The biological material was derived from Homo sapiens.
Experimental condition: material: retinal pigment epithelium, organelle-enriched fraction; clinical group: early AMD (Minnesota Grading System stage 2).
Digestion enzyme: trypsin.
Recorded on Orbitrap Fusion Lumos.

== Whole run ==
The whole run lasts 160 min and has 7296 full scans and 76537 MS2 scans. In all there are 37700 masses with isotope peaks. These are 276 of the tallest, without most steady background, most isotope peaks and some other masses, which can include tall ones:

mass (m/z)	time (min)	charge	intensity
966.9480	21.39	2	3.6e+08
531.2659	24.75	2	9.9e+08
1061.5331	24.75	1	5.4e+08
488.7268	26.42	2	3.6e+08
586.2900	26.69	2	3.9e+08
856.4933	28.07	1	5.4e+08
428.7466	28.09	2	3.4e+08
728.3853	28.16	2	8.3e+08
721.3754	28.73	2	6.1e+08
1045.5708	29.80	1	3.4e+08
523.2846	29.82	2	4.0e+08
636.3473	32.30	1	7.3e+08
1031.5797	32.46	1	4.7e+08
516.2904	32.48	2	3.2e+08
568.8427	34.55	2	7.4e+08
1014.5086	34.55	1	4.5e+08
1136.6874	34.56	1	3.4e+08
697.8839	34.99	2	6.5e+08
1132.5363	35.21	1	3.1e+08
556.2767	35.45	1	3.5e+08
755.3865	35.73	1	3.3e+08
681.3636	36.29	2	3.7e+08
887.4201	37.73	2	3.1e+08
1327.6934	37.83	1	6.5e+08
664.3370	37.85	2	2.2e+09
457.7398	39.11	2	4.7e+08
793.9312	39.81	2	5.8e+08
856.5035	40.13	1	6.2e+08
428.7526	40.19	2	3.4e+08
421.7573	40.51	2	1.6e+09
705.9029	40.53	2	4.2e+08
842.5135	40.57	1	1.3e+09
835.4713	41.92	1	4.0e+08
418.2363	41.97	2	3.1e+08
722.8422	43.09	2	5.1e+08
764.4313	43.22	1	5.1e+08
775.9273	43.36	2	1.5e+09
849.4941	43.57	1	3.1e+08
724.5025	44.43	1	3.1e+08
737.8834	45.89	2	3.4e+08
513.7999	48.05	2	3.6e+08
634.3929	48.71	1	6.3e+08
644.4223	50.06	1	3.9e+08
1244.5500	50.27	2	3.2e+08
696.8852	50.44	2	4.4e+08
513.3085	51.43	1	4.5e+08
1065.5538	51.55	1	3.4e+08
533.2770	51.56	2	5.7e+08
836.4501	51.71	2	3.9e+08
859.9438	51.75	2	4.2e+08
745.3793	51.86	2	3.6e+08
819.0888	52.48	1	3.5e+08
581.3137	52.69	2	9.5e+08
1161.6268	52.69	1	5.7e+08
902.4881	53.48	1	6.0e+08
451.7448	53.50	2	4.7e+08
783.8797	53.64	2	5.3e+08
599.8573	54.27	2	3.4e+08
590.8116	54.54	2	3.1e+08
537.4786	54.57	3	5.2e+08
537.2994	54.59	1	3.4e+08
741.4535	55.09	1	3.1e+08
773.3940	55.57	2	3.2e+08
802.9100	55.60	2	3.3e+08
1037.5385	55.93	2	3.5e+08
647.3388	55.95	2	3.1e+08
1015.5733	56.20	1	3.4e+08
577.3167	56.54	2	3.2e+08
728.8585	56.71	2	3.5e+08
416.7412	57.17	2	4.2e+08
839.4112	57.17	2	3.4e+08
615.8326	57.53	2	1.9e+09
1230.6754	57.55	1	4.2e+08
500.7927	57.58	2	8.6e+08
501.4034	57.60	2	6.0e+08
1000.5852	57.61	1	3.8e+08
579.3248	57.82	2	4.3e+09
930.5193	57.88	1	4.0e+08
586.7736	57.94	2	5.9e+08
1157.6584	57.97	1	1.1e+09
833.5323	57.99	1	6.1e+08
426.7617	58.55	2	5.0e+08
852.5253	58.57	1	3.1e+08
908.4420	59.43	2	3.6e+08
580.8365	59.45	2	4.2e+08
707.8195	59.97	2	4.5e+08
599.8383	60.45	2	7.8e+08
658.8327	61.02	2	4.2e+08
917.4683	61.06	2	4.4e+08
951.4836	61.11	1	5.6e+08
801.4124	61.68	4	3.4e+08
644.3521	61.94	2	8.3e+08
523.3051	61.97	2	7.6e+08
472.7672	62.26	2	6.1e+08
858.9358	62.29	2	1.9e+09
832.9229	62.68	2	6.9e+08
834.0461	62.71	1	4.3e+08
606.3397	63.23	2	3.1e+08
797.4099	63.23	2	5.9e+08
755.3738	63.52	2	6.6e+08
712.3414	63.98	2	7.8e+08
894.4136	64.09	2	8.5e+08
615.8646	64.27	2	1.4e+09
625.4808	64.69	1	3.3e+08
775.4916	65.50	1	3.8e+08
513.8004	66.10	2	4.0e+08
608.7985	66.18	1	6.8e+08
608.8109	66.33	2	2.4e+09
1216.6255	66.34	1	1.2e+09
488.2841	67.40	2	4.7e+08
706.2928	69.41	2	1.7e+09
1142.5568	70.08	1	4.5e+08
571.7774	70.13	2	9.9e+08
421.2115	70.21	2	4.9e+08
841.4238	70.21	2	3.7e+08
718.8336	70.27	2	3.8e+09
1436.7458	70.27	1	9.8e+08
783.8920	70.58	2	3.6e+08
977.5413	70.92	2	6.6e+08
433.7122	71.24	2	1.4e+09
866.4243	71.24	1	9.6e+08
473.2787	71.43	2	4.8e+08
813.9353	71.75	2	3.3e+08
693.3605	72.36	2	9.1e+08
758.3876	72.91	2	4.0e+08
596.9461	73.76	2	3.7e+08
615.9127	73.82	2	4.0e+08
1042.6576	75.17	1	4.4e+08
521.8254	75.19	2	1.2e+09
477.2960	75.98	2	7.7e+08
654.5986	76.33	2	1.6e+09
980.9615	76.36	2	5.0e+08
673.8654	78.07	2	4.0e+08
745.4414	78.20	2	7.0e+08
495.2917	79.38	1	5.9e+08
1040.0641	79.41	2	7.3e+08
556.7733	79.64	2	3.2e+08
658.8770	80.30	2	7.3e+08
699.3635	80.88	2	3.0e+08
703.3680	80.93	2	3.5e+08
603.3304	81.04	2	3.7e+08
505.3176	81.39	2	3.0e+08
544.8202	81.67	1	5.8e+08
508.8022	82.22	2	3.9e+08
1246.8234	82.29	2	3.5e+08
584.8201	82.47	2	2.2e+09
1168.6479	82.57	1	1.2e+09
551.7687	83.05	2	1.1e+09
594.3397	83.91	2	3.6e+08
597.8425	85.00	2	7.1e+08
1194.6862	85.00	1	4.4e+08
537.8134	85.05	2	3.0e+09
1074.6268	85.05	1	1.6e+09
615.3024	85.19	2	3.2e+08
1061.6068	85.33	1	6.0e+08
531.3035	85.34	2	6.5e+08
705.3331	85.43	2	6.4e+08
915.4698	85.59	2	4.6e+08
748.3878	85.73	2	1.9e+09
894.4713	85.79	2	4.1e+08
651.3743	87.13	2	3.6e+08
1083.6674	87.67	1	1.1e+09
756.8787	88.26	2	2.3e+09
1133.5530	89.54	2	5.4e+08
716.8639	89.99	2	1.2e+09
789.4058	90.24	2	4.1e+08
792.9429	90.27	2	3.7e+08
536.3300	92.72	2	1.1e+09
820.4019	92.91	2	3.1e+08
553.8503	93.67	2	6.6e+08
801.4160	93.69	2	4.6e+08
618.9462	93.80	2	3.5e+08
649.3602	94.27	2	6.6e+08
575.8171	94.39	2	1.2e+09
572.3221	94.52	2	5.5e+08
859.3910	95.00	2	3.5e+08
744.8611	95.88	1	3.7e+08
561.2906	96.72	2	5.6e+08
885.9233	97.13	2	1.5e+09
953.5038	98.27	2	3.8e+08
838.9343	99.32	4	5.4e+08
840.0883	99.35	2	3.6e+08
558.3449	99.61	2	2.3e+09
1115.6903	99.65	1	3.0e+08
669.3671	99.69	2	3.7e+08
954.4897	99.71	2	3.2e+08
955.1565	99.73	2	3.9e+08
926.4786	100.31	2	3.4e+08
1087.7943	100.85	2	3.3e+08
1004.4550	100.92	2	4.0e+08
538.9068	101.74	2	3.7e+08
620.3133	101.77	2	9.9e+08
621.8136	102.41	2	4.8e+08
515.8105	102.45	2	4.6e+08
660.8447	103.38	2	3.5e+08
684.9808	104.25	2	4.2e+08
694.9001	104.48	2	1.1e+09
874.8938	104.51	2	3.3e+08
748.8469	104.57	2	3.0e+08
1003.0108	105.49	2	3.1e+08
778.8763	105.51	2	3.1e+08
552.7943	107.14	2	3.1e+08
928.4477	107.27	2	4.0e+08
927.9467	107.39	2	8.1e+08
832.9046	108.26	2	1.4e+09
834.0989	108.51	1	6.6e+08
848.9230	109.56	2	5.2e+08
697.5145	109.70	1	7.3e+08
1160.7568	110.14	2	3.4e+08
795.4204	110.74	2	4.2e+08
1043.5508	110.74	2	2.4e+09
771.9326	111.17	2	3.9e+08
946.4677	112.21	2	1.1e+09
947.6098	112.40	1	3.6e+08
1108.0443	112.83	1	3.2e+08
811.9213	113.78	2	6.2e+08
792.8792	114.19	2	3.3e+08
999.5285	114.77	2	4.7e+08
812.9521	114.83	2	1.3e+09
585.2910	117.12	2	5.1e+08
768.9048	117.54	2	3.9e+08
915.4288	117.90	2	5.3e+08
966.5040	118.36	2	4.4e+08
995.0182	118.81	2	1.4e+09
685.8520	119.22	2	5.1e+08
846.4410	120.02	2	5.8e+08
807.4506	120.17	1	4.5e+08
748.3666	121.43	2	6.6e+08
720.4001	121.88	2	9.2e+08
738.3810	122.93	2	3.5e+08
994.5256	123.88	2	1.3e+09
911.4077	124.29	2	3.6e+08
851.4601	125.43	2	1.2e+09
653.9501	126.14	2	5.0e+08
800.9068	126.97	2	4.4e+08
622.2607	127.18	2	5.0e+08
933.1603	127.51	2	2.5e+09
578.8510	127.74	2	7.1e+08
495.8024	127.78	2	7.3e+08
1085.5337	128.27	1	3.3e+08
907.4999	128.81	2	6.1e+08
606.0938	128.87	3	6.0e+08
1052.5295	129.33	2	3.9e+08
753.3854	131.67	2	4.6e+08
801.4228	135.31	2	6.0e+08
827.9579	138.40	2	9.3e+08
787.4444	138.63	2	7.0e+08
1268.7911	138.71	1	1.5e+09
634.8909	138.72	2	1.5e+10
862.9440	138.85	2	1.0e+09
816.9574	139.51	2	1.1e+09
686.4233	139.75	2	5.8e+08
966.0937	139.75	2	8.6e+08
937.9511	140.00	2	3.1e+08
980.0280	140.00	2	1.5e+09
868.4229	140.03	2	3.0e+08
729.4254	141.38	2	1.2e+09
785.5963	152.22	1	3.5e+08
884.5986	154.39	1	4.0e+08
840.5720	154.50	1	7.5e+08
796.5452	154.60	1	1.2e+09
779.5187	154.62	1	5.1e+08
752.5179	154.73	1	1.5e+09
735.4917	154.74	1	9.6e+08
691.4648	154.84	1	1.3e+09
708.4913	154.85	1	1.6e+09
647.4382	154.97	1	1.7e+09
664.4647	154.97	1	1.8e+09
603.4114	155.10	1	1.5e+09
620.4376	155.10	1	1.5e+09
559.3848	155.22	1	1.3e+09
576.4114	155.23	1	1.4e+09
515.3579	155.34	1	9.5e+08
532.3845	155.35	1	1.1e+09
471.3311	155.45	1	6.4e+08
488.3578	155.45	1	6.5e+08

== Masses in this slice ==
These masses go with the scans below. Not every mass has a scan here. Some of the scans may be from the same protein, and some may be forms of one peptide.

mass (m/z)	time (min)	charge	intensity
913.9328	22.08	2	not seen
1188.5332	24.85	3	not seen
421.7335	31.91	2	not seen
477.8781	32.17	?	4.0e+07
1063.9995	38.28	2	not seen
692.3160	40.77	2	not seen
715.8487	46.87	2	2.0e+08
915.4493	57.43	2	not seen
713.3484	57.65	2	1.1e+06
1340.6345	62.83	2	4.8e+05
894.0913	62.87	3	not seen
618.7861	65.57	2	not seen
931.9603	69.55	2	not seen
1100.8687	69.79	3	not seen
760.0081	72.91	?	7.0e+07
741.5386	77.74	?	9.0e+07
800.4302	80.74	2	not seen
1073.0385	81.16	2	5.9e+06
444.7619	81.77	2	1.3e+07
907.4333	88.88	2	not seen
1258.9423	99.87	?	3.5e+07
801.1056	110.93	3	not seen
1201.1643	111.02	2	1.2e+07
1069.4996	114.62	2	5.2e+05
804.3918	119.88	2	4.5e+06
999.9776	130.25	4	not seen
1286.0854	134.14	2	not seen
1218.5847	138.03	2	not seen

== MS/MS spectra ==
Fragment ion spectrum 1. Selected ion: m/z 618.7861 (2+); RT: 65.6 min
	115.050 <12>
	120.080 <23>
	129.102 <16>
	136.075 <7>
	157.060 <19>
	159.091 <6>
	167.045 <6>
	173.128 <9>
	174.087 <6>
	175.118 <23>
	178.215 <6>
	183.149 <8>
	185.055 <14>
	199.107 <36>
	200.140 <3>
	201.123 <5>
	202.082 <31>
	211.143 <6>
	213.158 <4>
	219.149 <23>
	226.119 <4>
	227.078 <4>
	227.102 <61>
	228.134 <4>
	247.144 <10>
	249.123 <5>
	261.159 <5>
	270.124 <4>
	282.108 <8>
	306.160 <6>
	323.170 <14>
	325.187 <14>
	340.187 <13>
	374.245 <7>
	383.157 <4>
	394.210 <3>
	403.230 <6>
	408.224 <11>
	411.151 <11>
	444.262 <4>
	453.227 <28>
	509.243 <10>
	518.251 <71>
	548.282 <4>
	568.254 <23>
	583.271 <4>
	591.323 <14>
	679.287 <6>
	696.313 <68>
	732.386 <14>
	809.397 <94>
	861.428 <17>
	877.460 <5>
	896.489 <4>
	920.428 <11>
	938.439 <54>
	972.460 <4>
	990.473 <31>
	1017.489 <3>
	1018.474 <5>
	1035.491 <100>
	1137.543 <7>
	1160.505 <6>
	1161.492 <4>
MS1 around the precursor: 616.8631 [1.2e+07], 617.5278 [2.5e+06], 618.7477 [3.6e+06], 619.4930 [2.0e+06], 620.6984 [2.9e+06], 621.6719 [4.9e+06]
Explained peaks:
m/z 120.080: imm(F)
m/z 174.087: a2
m/z 175.118: y1
m/z 185.055: b2-NH3
m/z 199.107: internal PE-CO
m/z 202.082: b2
m/z 227.102: internal PE
m/z 282.108: b3-NH3
m/z 306.160: y2
m/z 340.187: internal PEI
m/z 411.151: b4-NH3
m/z 453.227: y3
m/z 509.243: y8-H2O^2
m/z 518.251: y8^2
m/z 568.254: y4
m/z 583.271: internal PEIQD
m/z 679.287: y5-NH3
m/z 696.313: y5
m/z 809.397: y6
m/z 920.428: y7-H2O
m/z 938.439: y7
m/z 1017.489: y8-H2O
m/z 1018.474: y8-NH3
m/z 1035.491: y8
Peptide call: SNPEIQDFMR, probability 99%

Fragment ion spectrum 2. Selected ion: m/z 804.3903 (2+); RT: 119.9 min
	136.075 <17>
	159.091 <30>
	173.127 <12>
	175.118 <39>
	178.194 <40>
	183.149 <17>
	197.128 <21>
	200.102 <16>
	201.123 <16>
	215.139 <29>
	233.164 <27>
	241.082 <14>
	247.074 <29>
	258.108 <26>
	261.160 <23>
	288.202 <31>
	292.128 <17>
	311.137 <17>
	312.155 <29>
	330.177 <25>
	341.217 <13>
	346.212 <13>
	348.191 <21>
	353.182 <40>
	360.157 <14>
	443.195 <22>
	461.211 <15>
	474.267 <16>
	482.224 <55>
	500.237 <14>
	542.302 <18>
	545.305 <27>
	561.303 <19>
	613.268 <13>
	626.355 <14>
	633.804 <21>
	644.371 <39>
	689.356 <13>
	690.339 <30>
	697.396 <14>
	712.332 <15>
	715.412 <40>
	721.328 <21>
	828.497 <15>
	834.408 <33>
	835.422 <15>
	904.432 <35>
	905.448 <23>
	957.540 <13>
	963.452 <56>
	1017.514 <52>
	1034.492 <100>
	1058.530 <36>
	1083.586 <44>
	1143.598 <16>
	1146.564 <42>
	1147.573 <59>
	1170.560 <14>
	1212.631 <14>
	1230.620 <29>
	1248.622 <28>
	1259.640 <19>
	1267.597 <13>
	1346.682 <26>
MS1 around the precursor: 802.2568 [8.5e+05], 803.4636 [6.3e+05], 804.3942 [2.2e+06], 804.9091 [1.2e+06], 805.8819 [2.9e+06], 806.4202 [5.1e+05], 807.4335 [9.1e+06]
Explained peaks:
m/z 175.118: y1
m/z 247.074: b2
m/z 360.157: b3
m/z 443.195: b4-H2O
m/z 500.237: internal ELQE
m/z 721.328: y6
m/z 834.408: y7
m/z 963.452: y8
m/z 1034.492: y9
m/z 1147.573: y10
m/z 1230.620: y11-H2O
m/z 1248.622: y11
Peptide call: MDLTLAELQEMASR, probability 99%

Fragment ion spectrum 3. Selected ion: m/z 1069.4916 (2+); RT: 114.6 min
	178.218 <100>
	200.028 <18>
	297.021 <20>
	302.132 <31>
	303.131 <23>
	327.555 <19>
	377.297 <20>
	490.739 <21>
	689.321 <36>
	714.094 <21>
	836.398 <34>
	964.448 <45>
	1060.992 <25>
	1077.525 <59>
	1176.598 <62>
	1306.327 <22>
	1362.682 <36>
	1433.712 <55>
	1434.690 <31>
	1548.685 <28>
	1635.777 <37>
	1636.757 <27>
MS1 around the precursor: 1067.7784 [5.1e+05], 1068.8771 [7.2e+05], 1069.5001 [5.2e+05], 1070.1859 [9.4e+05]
Explained peaks:
m/z 303.131: b3
m/z 689.321: y6
m/z 836.398: y7
m/z 964.448: y8
m/z 1060.992: parent-NH3^2
m/z 1077.525: y9
m/z 1176.598: y10
m/z 1362.682: y11
m/z 1433.712: y12
m/z 1635.777: y14
Peptide call: QSSAESDAWVLQFAEAENR, probability 99%

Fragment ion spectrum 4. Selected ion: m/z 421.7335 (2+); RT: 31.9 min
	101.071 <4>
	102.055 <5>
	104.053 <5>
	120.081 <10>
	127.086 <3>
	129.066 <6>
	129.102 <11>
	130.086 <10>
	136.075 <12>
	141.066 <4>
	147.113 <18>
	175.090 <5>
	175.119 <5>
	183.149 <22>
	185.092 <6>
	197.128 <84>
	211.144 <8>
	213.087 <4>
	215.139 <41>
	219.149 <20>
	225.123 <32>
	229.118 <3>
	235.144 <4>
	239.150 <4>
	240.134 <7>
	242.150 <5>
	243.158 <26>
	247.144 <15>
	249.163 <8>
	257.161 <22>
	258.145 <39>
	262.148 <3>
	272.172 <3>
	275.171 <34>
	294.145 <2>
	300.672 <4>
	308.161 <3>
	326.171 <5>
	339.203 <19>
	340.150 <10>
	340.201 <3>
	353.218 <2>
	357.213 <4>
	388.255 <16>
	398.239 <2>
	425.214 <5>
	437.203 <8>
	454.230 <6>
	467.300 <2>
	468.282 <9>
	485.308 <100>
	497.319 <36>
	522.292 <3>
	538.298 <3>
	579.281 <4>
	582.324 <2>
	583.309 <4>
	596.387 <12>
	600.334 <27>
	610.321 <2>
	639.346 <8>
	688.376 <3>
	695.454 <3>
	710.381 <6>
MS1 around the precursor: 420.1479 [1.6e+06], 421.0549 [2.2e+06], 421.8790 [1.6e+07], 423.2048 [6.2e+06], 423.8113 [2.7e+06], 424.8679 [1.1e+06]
Explained peaks:
m/z 101.071: imm(Q)
m/z 102.055: a1
m/z 129.102: y1-H2O
m/z 130.086: y1-NH3
m/z 147.113: y1
m/z 183.149: internal PI-CO
m/z 185.092: internal DP-CO
m/z 211.144: internal PI
m/z 213.087: internal DP
m/z 215.139: a2
m/z 225.123: b2-H2O
m/z 229.118: internal LD
m/z 242.150: internal IQ
m/z 243.158: y4^2
m/z 257.161: y2-H2O
m/z 258.145: y2-NH3
m/z 275.171: y2
m/z 300.672: y5^2
m/z 326.171: internal LDP
m/z 339.203: internal PIQ
m/z 340.150: b3-H2O
m/z 357.213: y6^2
m/z 388.255: y3
m/z 437.203: b4-H2O
m/z 454.230: internal DPIQ
m/z 467.300: y4-H2O
m/z 468.282: y4-NH3
m/z 485.308: y4
m/z 582.324: y5-H2O
m/z 583.309: y5-NH3
m/z 600.334: y5
Peptide call: ELDPIQK, probability 99%

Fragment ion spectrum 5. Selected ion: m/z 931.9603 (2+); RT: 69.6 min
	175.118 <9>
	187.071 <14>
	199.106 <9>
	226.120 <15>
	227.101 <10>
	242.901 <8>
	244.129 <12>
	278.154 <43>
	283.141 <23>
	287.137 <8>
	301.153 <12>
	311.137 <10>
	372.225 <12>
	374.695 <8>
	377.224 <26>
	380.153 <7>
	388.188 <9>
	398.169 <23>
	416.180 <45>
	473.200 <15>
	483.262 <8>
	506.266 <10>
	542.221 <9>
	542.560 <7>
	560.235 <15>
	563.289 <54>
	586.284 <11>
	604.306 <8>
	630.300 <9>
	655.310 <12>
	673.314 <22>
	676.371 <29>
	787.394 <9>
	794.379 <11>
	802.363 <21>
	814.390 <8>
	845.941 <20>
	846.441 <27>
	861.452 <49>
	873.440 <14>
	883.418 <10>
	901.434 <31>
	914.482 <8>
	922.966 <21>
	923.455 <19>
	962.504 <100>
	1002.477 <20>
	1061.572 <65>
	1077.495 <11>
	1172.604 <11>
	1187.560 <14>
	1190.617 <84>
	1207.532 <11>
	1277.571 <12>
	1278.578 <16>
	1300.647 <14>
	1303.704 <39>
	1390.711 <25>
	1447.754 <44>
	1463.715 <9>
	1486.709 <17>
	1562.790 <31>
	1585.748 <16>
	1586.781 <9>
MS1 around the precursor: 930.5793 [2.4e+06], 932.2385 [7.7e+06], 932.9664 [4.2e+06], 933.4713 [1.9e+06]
Explained peaks:
m/z 187.071: internal GE
m/z 244.129: internal DK
m/z 278.154: y2
m/z 283.141: b3-H2O
m/z 287.137: internal TGQ
m/z 301.153: b3
m/z 377.224: y3
m/z 398.169: b4-H2O
m/z 416.180: b4
m/z 473.200: b5
m/z 506.266: y4
m/z 542.221: b6-H2O
m/z 560.235: b6
m/z 563.289: y5
m/z 655.310: b7-H2O
m/z 673.314: b7
m/z 676.371: y6
m/z 802.363: b8
m/z 845.941: y16^2
m/z 846.441: y16^2+i
m/z 861.452: y8
m/z 873.440: a9
m/z 883.418: b9-H2O
m/z 901.434: b9
m/z 922.966: parent-H2O^2
m/z 923.455: parent-NH3^2
m/z 962.504: y9
m/z 1002.477: b10
m/z 1061.572: y10
m/z 1172.604: y11-H2O
m/z 1187.560: b12
m/z 1190.617: y11
m/z 1300.647: b13
m/z 1303.704: y12
m/z 1447.754: y14
m/z 1486.709: b15
m/z 1562.790: y15
Peptide call: GDKDGSLEVTGQLGEVMK, probability 99%

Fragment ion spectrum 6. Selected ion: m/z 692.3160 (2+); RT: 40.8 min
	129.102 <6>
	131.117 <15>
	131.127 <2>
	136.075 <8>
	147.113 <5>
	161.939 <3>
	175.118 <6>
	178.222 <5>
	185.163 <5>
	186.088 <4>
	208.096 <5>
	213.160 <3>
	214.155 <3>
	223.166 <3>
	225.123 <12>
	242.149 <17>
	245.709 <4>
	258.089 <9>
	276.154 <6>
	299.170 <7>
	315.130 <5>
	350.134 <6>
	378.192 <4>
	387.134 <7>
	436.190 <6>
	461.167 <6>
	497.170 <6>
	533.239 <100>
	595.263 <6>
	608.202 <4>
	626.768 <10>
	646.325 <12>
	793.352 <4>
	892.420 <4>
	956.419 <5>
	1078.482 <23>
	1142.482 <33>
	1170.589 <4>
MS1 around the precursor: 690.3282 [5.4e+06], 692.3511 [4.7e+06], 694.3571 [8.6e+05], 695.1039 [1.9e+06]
Explained peaks:
m/z 129.102: y1-H2O
m/z 136.075: imm(Y)
m/z 147.113: y1
m/z 186.088: internal QG
m/z 214.155: a2
m/z 225.123: b2-NH3
m/z 242.149: b2
m/z 258.089: internal PC(cam)
m/z 276.154: y2
m/z 299.170: b3
m/z 315.130: internal QGE
m/z 350.134: internal GEY
m/z 387.134: internal PC(cam)E
m/z 436.190: y3
m/z 497.170: internal GEYM(ox)
m/z 533.239: y4
m/z 626.768: y10-H2O^2
m/z 646.325: y5
m/z 793.352: y6
m/z 892.420: y7-CH4SO
m/z 956.419: y7
m/z 1078.482: y9-CH4SO
m/z 1142.482: y9
Peptide call: IQGEYM(ox)IPC(cam)EK, probability 99%

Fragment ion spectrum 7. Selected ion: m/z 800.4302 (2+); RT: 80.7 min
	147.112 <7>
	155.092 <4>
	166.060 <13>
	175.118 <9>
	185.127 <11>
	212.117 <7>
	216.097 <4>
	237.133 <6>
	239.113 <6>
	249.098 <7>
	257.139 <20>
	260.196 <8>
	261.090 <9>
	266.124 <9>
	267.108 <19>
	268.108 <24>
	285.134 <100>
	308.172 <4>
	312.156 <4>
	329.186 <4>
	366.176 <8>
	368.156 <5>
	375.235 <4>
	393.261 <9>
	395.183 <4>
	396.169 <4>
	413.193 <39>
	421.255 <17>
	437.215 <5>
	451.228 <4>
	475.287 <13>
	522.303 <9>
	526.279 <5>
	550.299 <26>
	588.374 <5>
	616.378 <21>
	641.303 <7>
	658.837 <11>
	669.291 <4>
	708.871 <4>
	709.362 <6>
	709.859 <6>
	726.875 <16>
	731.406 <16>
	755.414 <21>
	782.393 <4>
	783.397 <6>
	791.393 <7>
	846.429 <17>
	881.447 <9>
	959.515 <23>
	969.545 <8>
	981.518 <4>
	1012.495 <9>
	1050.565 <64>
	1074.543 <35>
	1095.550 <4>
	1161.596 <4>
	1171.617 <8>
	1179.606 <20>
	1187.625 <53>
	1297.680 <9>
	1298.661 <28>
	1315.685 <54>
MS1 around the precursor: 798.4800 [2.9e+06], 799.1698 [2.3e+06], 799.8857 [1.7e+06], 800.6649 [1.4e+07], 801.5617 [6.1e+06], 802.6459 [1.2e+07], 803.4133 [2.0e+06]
Explained peaks:
m/z 147.112: y1
m/z 185.127: b2
m/z 260.196: y2
m/z 308.172: internal AVH
m/z 366.176: internal VHE
m/z 393.261: a4
m/z 421.255: b4
m/z 437.215: internal AVHE
m/z 475.287: y4
m/z 522.303: a5
m/z 550.299: b5
m/z 588.374: y5
m/z 658.837: y11^2
m/z 881.447: b8
m/z 1012.495: b9
m/z 1050.565: y9
m/z 1161.596: y10-H2O
m/z 1179.606: y10
m/z 1298.661: y11-H2O
Peptide call: IAVHEPSFMISQLK, probability 99%

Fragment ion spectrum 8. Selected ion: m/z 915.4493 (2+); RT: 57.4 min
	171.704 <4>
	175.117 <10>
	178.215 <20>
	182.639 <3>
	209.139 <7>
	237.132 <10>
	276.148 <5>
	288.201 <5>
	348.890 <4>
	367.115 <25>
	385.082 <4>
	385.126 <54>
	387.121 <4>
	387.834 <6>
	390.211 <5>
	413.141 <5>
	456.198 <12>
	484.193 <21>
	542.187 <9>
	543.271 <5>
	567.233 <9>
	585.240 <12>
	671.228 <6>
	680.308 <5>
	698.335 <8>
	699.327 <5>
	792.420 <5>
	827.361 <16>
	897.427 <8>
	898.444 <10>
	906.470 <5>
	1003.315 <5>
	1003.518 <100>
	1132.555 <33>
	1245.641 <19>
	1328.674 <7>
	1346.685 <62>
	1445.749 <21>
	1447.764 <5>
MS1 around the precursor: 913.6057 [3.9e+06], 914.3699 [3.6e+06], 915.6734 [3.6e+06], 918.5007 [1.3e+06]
Explained peaks:
m/z 175.117: y1
m/z 209.139: internal HV-CO
m/z 237.132: internal HV
m/z 367.115: b3-H2O
m/z 385.126: b3
m/z 456.198: a4
m/z 484.193: b4
m/z 567.233: b5-H2O
m/z 585.240: b5
m/z 680.308: b6-H2O
m/z 698.335: b6
m/z 827.361: b7
m/z 906.470: y8
m/z 1003.518: y9
m/z 1132.555: y10
m/z 1245.641: y11
m/z 1328.674: y12-H2O
m/z 1346.685: y12
m/z 1445.749: y13
Peptide call: C(cam)SHVTLEPGANQITFR, probability 90%

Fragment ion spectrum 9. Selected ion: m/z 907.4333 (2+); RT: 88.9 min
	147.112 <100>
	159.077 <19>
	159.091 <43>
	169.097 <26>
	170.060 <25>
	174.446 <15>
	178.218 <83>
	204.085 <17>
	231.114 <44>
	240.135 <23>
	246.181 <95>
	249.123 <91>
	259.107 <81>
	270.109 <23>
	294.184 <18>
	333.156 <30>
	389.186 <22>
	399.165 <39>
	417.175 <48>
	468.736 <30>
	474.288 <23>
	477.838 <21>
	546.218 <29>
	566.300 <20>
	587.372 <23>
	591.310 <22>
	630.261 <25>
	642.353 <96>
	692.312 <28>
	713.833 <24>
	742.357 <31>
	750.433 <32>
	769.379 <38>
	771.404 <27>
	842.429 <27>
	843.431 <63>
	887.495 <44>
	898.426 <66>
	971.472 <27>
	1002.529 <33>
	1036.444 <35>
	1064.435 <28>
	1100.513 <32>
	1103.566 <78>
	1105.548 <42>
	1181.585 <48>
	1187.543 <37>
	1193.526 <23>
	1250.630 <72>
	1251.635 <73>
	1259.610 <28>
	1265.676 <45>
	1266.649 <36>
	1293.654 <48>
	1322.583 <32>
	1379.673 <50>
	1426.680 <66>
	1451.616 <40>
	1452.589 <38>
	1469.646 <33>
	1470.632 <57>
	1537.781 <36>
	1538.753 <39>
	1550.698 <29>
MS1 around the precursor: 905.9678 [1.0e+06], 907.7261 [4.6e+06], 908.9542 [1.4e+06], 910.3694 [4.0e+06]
Explained peaks:
m/z 147.112: y1
m/z 159.077: internal GT
m/z 246.181: y2
m/z 249.123: a2
m/z 259.107: b2-H2O
m/z 417.175: b4-H2O
m/z 474.288: y4
m/z 546.218: b5-H2O
m/z 587.372: y5
m/z 750.433: y6
m/z 769.379: y13^2
m/z 887.495: y7
m/z 898.426: parent-H2O^2
m/z 1002.529: y8
m/z 1064.435: b9
m/z 1103.566: y9
m/z 1250.630: y10
m/z 1251.635: y10+i
m/z 1322.583: b11-H2O
m/z 1379.673: y11
m/z 1451.616: b12-H2O
m/z 1469.646: b12
m/z 1537.781: y13
m/z 1550.698: b13-H2O
Peptide call: EFGTEFTDHYIEVVK, probability 99%

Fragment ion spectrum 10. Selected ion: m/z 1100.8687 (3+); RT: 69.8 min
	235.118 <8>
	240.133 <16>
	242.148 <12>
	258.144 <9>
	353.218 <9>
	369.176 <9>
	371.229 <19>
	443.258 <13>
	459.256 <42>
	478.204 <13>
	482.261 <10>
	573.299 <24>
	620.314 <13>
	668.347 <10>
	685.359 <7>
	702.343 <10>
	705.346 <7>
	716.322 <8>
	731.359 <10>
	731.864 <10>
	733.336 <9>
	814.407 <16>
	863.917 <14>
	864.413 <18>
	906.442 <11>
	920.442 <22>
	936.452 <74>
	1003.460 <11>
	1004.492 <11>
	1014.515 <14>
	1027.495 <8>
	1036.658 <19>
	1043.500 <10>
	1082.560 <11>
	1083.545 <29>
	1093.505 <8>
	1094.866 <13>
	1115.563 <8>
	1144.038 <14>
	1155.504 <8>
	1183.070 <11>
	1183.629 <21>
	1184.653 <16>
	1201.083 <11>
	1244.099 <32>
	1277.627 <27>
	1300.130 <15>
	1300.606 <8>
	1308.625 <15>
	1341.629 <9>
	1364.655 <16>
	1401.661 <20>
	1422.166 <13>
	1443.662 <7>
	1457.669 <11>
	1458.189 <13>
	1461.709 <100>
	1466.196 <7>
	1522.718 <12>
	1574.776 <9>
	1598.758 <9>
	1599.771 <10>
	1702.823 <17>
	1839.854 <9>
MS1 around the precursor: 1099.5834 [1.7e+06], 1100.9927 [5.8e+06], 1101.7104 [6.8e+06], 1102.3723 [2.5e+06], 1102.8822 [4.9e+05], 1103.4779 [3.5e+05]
Explained peaks:
m/z 235.118: internal HP
m/z 240.133: b2-H2O
m/z 242.148: internal IQ
m/z 258.144: b2
m/z 353.218: b3-H2O
m/z 371.229: b3
m/z 459.256: y5
m/z 478.204: internal PHEN
m/z 482.261: b4-NH3
m/z 573.299: y6
m/z 668.347: b5-NH3
m/z 685.359: b5
m/z 702.343: y7
m/z 731.359: y14^2
m/z 731.864: y14^2+i
m/z 814.407: b6
m/z 863.917: y17^2
m/z 864.413: y17^2+i
m/z 920.442: b17^2
m/z 936.452: y9
m/z 1014.515: b8
m/z 1093.505: y22^2
m/z 1094.866: parent-H2O^3
m/z 1115.563: b9
m/z 1144.038: y23^2
m/z 1183.070: b22^2
m/z 1244.099: y25^2
m/z 1277.627: y12
m/z 1300.130: b24^2
m/z 1308.625: y26^2
m/z 1364.655: y13
m/z 1401.661: y27^2
m/z 1461.709: y14
m/z 1574.776: b14
m/z 1598.758: y15
m/z 1599.771: y15+i
m/z 1702.823: b16
m/z 1839.854: b17
Peptide call: KEIQWESLTTSAAEGAHPSPLMPHENPASGK, probability 99%

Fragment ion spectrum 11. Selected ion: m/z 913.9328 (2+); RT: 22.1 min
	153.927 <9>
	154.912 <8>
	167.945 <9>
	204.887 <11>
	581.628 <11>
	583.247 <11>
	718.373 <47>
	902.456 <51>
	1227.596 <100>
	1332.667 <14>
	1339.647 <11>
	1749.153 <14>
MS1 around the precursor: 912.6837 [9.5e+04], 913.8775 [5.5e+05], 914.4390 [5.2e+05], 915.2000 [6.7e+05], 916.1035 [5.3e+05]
Explained peaks:
m/z 583.247: b7-NH3
m/z 718.373: y8
m/z 902.456: y10
m/z 1227.596: y14
Peptide call: SAAAGNQPGGNPSPGGATTSK, probability 60%; or anything else, probability 40%

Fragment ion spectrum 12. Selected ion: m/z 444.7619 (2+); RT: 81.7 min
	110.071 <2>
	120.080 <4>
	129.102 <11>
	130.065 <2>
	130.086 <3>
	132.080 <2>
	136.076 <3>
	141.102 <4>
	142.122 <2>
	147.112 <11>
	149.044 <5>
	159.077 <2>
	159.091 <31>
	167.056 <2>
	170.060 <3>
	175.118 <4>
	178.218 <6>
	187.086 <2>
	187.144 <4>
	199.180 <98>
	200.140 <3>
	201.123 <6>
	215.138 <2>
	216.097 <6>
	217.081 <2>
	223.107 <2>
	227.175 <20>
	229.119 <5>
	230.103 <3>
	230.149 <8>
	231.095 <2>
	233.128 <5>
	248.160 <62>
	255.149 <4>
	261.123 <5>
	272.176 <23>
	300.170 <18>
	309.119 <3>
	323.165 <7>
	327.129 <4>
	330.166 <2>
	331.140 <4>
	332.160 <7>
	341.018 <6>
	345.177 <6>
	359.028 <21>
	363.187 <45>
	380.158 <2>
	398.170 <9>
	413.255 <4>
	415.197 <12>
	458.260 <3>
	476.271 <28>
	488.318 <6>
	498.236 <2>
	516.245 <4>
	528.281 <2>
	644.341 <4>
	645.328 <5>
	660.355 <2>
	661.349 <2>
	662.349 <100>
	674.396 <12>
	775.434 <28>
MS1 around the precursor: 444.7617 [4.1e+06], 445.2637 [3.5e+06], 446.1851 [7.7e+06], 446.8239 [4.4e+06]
Explained peaks:
m/z 129.102: y1-H2O
m/z 130.086: y1-NH3
m/z 147.112: y1
m/z 159.091: imm(W)
m/z 199.180: a2
m/z 201.123: internal ID-CO
m/z 217.081: internal DT
m/z 227.175: b2
m/z 229.119: internal ID
m/z 230.149: y2-H2O
m/z 248.160: y2
m/z 272.176: internal LW-CO
m/z 300.170: internal LW
m/z 323.165: y5-NH3^2
m/z 330.166: internal IDT
m/z 345.177: y3-H2O
m/z 363.187: y3
m/z 413.255: b3
m/z 415.197: internal WID
m/z 458.260: y4-H2O
m/z 476.271: y4
m/z 516.245: internal WIDT
m/z 528.281: internal LWID
m/z 644.341: y5-H2O
m/z 645.328: y5-NH3
m/z 662.349: y5
m/z 775.434: y6
Peptide call: LLWIDTK, probability 99%

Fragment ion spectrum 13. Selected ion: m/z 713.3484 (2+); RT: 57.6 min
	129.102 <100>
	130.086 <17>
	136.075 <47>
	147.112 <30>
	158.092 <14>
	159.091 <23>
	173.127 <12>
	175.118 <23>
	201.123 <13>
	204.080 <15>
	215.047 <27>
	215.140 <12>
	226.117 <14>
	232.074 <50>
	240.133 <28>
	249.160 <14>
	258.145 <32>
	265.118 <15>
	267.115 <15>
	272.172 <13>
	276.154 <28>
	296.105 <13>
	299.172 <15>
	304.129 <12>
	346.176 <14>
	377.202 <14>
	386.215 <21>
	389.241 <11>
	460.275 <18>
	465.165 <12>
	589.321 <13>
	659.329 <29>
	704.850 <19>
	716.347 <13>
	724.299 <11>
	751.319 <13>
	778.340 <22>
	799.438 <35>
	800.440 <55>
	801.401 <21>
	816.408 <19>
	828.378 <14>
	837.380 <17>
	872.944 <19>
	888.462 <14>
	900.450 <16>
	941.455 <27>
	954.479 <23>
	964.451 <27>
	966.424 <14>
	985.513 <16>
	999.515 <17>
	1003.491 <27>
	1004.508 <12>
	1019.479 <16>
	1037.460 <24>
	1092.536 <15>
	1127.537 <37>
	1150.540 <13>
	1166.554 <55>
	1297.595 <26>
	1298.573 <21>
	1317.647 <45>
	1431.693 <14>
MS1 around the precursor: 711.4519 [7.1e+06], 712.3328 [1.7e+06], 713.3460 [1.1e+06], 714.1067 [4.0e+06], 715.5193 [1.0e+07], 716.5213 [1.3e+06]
Explained peaks:
m/z 129.102: y1-H2O
m/z 130.086: y1-NH3
m/z 136.075: imm(Y)
m/z 147.112: y1
m/z 258.145: y2-H2O
m/z 276.154: y2
m/z 389.241: y3
m/z 460.275: y4
m/z 589.321: y5
m/z 724.299: b6
m/z 837.380: b7
m/z 888.462: y8
m/z 966.424: b8
m/z 1003.491: y9
m/z 1037.460: b9
m/z 1150.540: b10
m/z 1166.554: y10
m/z 1297.595: y11
Peptide call: KMYDDAIEAIEK, probability 99%

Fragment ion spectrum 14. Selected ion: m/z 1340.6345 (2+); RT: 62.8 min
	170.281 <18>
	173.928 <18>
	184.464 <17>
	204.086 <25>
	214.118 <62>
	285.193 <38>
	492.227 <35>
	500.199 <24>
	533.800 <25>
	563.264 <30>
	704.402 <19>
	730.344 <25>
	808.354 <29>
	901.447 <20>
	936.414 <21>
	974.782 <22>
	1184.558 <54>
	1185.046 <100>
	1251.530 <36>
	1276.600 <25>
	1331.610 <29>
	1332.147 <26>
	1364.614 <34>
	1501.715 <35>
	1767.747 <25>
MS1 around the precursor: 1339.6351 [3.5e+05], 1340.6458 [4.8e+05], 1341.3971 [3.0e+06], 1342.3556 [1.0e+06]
Explained peaks:
m/z 214.118: b3
m/z 492.227: y4
m/z 563.264: y5
m/z 808.354: y7
m/z 936.414: y8
m/z 1184.558: y20^2
m/z 1251.530: y11
m/z 1331.610: parent-H2O^2
m/z 1332.147: parent-NH3^2
m/z 1364.614: y12
m/z 1501.715: y13
Peptide call: AAAVPVEFQEHHLSEVQNMASEEK, probability 90%

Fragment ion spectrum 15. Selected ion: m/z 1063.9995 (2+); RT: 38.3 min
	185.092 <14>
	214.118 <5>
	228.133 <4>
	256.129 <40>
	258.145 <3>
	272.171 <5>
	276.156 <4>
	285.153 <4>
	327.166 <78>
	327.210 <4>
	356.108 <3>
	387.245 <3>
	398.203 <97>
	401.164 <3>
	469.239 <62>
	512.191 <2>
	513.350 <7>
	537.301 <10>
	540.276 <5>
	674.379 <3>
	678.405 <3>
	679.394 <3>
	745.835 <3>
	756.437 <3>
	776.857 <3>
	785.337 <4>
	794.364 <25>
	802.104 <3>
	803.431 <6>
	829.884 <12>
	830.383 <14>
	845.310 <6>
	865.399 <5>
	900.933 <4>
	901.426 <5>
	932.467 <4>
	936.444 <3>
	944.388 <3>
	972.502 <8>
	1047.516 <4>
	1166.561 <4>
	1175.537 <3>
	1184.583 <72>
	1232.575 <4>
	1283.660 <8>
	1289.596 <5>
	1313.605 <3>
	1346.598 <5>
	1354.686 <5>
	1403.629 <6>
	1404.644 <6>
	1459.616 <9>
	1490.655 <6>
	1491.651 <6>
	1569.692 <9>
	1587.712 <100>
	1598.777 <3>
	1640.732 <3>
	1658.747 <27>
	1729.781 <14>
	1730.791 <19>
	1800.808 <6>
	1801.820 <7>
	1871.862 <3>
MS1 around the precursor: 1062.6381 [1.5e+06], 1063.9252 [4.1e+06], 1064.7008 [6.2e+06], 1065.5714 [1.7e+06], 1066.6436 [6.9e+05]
Explained peaks:
m/z 185.092: b2
m/z 214.118: internal AAA
m/z 228.133: a3
m/z 256.129: b3
m/z 258.145: y2-H2O
m/z 276.156: y2
m/z 285.153: internal AAAA
m/z 327.166: b4
m/z 398.203: b5
m/z 469.239: b6
m/z 540.276: b7
m/z 674.379: y5
m/z 745.835: y15^2
m/z 794.364: y16^2
m/z 803.431: y6
m/z 829.884: y17^2
m/z 830.383: y17^2+i
m/z 865.399: y18^2
m/z 900.933: y19^2
m/z 932.467: y7
m/z 936.444: y20^2
m/z 1175.537: y10
m/z 1232.575: y11
m/z 1289.596: y12
m/z 1346.598: y13
m/z 1403.629: y14
m/z 1490.655: y15
m/z 1491.651: y15+i
m/z 1569.692: y16-H2O
m/z 1587.712: y16
m/z 1640.732: y17-H2O
m/z 1658.747: y17
m/z 1729.781: y18
m/z 1730.791: y18+i
m/z 1800.808: y19
m/z 1801.820: y19+i
m/z 1871.862: y20
Peptide call: (ac)-AAAAAAAPSGGGGGGEEERLEEK, probability 99%

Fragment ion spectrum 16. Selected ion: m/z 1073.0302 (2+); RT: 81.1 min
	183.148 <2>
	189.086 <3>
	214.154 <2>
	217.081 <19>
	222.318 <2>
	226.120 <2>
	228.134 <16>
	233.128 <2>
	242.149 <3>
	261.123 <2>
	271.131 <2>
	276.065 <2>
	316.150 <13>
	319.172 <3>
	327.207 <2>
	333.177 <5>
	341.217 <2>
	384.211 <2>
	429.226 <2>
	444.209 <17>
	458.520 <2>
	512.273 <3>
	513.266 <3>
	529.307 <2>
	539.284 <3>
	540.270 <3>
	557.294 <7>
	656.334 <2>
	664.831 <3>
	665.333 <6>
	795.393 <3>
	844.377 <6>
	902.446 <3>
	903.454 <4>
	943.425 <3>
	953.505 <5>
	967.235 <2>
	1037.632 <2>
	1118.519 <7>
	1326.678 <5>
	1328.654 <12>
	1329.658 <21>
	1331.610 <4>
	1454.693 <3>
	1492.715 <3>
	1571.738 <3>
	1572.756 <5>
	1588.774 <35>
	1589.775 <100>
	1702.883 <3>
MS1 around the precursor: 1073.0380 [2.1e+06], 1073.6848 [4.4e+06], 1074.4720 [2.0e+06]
Explained peaks:
m/z 189.086: a2
m/z 217.081: b2
m/z 316.150: b3
m/z 319.172: y3
m/z 341.217: internal VQI
m/z 444.209: b4
m/z 539.284: b5-H2O
m/z 540.270: b5-NH3
m/z 557.294: b5
m/z 664.831: y12^2
m/z 902.446: y8
m/z 903.454: y8+i
m/z 1118.519: y10
m/z 1328.654: y12
m/z 1454.693: b13-NH3
m/z 1571.738: y14-NH3
m/z 1588.774: y14
Peptide call: SEVQIPYPLSENNQVQSGR, probability 90%

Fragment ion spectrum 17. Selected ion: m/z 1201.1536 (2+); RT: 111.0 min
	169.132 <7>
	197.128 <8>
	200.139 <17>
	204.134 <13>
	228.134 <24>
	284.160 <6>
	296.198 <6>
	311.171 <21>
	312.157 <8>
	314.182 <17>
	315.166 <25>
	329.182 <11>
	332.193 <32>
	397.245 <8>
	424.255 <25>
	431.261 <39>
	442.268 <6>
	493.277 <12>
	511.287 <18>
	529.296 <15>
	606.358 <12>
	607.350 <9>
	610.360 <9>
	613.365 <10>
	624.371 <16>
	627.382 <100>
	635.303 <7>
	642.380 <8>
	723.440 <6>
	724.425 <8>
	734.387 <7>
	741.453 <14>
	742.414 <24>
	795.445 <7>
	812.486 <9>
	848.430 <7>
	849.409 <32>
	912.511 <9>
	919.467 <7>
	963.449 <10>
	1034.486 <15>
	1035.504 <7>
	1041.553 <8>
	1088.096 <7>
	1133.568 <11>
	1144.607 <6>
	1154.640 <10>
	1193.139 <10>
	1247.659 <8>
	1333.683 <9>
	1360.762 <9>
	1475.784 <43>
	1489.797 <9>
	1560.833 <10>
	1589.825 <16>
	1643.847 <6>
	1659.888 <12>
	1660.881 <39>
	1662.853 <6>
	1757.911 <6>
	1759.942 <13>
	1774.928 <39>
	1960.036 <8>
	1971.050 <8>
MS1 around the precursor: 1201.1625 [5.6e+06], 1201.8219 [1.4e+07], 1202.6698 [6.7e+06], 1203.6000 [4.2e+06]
Explained peaks:
m/z 169.132: internal PV-CO
m/z 197.128: internal PV
m/z 200.139: a2
m/z 204.134: y2
m/z 228.134: b2
m/z 296.198: internal PVV
m/z 311.171: b3-H2O
m/z 312.157: b3-NH3
m/z 314.182: y3-H2O
m/z 315.166: y3-NH3
m/z 329.182: b3
m/z 332.193: y3
m/z 424.255: b4-H2O
m/z 431.261: y4
m/z 442.268: b4
m/z 511.287: b5-H2O
m/z 529.296: b5
m/z 610.360: y6-NH3
m/z 624.371: b6-H2O
m/z 627.382: y6
m/z 642.380: b6
m/z 723.440: b7-H2O
m/z 724.425: b7-NH3
m/z 741.453: b7
m/z 742.414: y7
m/z 812.486: b8
m/z 912.511: y9
m/z 1041.553: y10
m/z 1154.640: y11
m/z 1247.659: b12
m/z 1360.762: b13
m/z 1475.784: y14
m/z 1489.797: b14
m/z 1560.833: b15
m/z 1589.825: y15
m/z 1643.847: y16-NH3
m/z 1659.888: b16
m/z 1660.881: y16
m/z 1757.911: b17-NH3
m/z 1759.942: y17
m/z 1774.928: b17
m/z 1960.036: y19
m/z 1971.050: b19
Peptide call: NITLSLVANPSHLEAVDPVVQGK, probability 99%

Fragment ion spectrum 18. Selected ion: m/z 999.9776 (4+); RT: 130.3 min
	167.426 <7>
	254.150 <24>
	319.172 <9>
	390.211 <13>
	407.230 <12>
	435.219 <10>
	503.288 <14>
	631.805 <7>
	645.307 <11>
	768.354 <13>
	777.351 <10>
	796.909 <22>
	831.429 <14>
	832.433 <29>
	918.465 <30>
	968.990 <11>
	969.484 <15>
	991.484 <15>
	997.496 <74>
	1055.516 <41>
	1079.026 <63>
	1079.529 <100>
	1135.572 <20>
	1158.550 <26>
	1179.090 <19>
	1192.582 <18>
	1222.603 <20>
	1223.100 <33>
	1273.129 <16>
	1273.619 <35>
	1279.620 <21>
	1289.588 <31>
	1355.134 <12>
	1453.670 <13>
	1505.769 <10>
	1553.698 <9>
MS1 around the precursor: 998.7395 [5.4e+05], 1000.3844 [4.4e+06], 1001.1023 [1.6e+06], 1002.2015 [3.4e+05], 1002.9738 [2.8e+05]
Explained peaks:
m/z 254.150: b3-H2O
m/z 319.172: y3
m/z 390.211: y4
m/z 407.230: a4
m/z 435.219: b4
m/z 503.288: y5
m/z 631.805: y12-NH3^2
m/z 645.307: b12^2
m/z 768.354: b14-H2O^2
m/z 777.351: b14^2
m/z 796.909: y15^2
m/z 831.429: y8
m/z 832.433: y16^2
m/z 918.465: y9
m/z 968.990: y18^2
m/z 969.484: b9-H2O
m/z 997.496: y19^2
m/z 1055.516: y10
m/z 1079.026: y20^2
m/z 1079.529: y20^2+i
m/z 1135.572: y21^2
m/z 1158.550: b11
m/z 1179.090: y22^2
m/z 1192.582: y11
m/z 1222.603: y23^2
m/z 1223.100: y23^2+i
m/z 1273.129: y24^2
m/z 1279.620: y12
m/z 1289.588: b12
m/z 1505.769: y14
m/z 1553.698: b14
Peptide call: ASLYLSTHNGNMYTSSLYGC(cam)LASLLSHHSAQELAGSR, probability 99%

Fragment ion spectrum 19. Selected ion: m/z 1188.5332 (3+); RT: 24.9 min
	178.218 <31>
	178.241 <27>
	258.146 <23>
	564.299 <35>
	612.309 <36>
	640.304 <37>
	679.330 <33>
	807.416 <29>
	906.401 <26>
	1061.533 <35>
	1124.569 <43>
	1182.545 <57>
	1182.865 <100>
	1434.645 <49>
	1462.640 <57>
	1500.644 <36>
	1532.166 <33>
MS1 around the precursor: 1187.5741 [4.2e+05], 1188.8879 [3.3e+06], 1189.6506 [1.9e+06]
Explained peaks:
m/z 258.146: y2-NH3
m/z 564.299: y5
m/z 612.309: a7
m/z 640.304: b7
m/z 679.330: y6
m/z 807.416: y7
m/z 1182.545: parent-H2O^3
m/z 1182.865: parent-NH3^3
m/z 1434.645: b27-NH3^2
m/z 1462.640: y26^2
m/z 1500.644: b28^2
Peptide call: GSSLSAHGPEAHATETHC(cam)HETEESTIKDSTTQK, probability 60%; or anything else, probability 40%

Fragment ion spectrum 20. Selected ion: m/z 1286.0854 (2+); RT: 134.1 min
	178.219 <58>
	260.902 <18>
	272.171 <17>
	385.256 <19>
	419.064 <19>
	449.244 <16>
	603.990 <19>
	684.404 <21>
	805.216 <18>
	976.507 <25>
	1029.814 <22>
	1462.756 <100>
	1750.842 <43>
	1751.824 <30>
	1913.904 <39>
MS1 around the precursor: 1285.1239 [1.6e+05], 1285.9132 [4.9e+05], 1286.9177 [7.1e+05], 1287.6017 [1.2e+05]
Explained peaks:
m/z 272.171: y2
m/z 385.256: y3
m/z 684.404: y6
m/z 976.507: y8
m/z 1462.756: y12
m/z 1750.842: y14
m/z 1913.904: y15
Peptide call: EEDGQVYC(cam)QPEFLYEGLELPR, probability 90%

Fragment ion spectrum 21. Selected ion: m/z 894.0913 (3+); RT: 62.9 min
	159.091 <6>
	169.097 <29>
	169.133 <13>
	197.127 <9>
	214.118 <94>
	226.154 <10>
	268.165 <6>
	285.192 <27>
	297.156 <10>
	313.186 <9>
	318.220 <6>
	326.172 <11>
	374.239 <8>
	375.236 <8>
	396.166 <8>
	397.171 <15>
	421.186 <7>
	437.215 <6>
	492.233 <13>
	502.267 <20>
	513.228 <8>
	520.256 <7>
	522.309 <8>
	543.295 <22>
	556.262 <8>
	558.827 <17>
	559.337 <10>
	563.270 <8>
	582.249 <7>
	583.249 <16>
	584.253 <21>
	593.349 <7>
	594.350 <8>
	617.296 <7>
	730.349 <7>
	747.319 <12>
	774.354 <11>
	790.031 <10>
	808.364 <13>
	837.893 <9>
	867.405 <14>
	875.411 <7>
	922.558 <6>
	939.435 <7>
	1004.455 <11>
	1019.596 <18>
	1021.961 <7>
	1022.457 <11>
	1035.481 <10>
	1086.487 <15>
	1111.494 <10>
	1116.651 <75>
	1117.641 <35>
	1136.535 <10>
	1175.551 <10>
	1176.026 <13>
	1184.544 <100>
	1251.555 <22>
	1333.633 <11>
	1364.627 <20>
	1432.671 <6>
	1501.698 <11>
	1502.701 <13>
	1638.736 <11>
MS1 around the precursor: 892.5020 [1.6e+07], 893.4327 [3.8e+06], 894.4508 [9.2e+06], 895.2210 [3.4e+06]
The same neutral mass as scan 14, at another charge and at about the same time. Shared peaks include scan 14's b3, y4, y5, y7, y11, y12, y13 and y20^2.
Explained peaks:
m/z 214.118: b3
m/z 268.165: internal AVP
m/z 285.192: a4
m/z 313.186: b4
m/z 326.172: internal PVE
m/z 396.166: y7-NH3^2
m/z 492.233: y4
m/z 563.270: y5
m/z 808.364: y7
m/z 875.411: y15-H2O^2
m/z 939.435: y16-H2O^2
m/z 1021.961: y17^2
m/z 1022.457: y17^2+i
m/z 1035.481: y9
m/z 1086.487: y18^2
m/z 1175.551: y20-H2O^2
m/z 1176.026: y20-NH3^2
m/z 1184.544: y20^2
m/z 1251.555: y11
m/z 1364.627: y12
m/z 1501.698: y13
m/z 1502.701: y13+i
m/z 1638.736: y14
Peptide call: AAAVPVEFQEHHLSEVQNMASEEK, probability 99%

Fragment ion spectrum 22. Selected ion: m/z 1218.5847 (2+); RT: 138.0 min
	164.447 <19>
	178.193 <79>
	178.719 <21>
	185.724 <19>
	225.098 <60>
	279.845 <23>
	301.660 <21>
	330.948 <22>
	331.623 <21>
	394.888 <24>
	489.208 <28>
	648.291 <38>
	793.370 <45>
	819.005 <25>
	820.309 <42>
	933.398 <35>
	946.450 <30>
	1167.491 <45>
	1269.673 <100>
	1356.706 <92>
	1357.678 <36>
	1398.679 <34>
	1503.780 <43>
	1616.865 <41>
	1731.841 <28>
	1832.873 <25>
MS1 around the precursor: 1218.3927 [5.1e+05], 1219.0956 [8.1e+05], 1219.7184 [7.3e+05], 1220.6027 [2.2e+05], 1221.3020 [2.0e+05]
Explained peaks:
m/z 225.098: b2
m/z 489.208: b4
m/z 648.291: y5
m/z 820.309: b7
m/z 933.398: b8
m/z 946.450: y8
m/z 1167.491: b10
m/z 1269.673: y11
m/z 1356.706: y12
m/z 1503.780: y13
m/z 1616.865: y14
Peptide call: HSTYDTDLFSPLLNAIQQGC(cam)R, probability 90%

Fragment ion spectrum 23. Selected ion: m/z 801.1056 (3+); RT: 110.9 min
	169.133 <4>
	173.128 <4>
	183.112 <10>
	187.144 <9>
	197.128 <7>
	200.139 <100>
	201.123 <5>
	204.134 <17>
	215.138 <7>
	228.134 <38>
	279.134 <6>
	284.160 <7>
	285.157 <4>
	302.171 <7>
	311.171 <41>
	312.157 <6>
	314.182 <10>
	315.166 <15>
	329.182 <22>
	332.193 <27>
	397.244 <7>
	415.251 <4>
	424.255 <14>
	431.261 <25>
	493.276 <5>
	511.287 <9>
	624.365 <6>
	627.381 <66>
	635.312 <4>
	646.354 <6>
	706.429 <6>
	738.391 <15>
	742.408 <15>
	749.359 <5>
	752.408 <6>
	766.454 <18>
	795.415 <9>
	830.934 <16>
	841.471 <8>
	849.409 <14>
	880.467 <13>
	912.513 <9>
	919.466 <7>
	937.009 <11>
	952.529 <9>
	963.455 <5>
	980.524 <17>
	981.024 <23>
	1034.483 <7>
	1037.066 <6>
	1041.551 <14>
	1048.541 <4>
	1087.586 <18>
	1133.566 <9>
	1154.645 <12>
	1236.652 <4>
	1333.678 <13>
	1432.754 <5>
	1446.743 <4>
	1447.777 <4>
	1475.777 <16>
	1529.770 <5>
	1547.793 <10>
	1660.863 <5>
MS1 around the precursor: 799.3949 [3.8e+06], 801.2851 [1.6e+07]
The same neutral mass as scan 17, at another charge and at about the same time. The peaks in common include scan 17's y4, y6, y7, y9, y10, y11, y14 and y16.
Explained peaks:
m/z 169.133: internal PV-CO
m/z 173.128: internal LS-CO
m/z 183.112: internal LS-H2O
m/z 187.144: internal IT-CO
m/z 197.128: internal PV
m/z 200.139: a2
m/z 201.123: internal LS
m/z 204.134: y2
m/z 215.138: internal IT
m/z 228.134: b2
m/z 284.160: internal TLS-H2O
m/z 285.157: internal VAN
m/z 302.171: internal TLS
m/z 311.171: b3-H2O
m/z 312.157: b3-NH3
m/z 314.182: y3-H2O
m/z 315.166: y3-NH3
m/z 329.182: b3
m/z 332.193: y3
m/z 415.251: internal ITLS
m/z 424.255: b4-H2O
m/z 431.261: y4
m/z 511.287: b5-H2O
m/z 624.365: b6-H2O
m/z 627.381: y6
m/z 635.312: internal PSHLEA
m/z 646.354: y12^2
m/z 738.391: y14^2
m/z 742.408: y7
m/z 795.415: y15^2
m/z 830.934: y16^2
m/z 841.471: y8
m/z 880.467: y17^2
m/z 912.513: y9
m/z 937.009: y18^2
m/z 980.524: y19^2
m/z 981.024: y19^2+i
m/z 1037.066: y20^2
m/z 1041.551: y10
m/z 1087.586: y21^2
m/z 1154.645: y11
m/z 1475.777: y14
m/z 1660.863: y16
Peptide call: NITLSLVANPSHLEAVDPVVQGK, probability 99%

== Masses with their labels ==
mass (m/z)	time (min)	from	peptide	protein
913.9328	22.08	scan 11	SAAAGNQPGGNPSPGGATTSK (uncertain)	PDE6A, if the peptide is right
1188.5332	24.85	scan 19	GSSLSAHGPEAHATETHC(cam)HETEESTIKDSTTQK (uncertain)	SLC16A4, if the peptide is right
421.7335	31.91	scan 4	ELDPIQK	ATP5PF
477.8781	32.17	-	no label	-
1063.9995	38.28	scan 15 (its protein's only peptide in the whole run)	(ac)-AAAAAAAPSGGGGGGEEERLEEK	MECP2 (rests on one peptide)
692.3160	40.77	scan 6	IQGEYM(ox)IPC(cam)EK	CTSD
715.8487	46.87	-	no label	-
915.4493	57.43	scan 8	C(cam)SHVTLEPGANQITFR	TRAPPC10
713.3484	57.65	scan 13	KMYDDAIEAIEK	MAN1A2
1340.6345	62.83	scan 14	AAAVPVEFQEHHLSEVQNMASEEK	IDH3B
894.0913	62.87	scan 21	AAAVPVEFQEHHLSEVQNMASEEK	IDH3B
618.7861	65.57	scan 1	SNPEIQDFMR	HEXA
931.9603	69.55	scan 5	GDKDGSLEVTGQLGEVMK	LONP1
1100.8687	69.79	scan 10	KEIQWESLTTSAAEGAHPSPLMPHENPASGK	GPR143
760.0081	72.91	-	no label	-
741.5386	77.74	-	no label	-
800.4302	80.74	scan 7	IAVHEPSFMISQLK	STIM2
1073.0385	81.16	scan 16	SEVQIPYPLSENNQVQSGR	SQLE
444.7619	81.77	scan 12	LLWIDTK	LETM1
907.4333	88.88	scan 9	EFGTEFTDHYIEVVK	COQ8B
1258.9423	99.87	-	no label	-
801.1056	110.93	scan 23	NITLSLVANPSHLEAVDPVVQGK	OGDHL
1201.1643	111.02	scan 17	NITLSLVANPSHLEAVDPVVQGK	OGDHL
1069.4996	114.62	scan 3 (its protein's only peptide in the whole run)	QSSAESDAWVLQFAEAENR	MAB21L1 (rests on one peptide)
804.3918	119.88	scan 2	MDLTLAELQEMASR	TP53BP2
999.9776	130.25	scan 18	ASLYLSTHNGNMYTSSLYGC(cam)LASLLSHHSAQELAGSR	HMGCS2
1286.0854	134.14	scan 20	EEDGQVYC(cam)QPEFLYEGLELPR	BCO1
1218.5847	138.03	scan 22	HSTYDTDLFSPLLNAIQQGC(cam)R	AARS2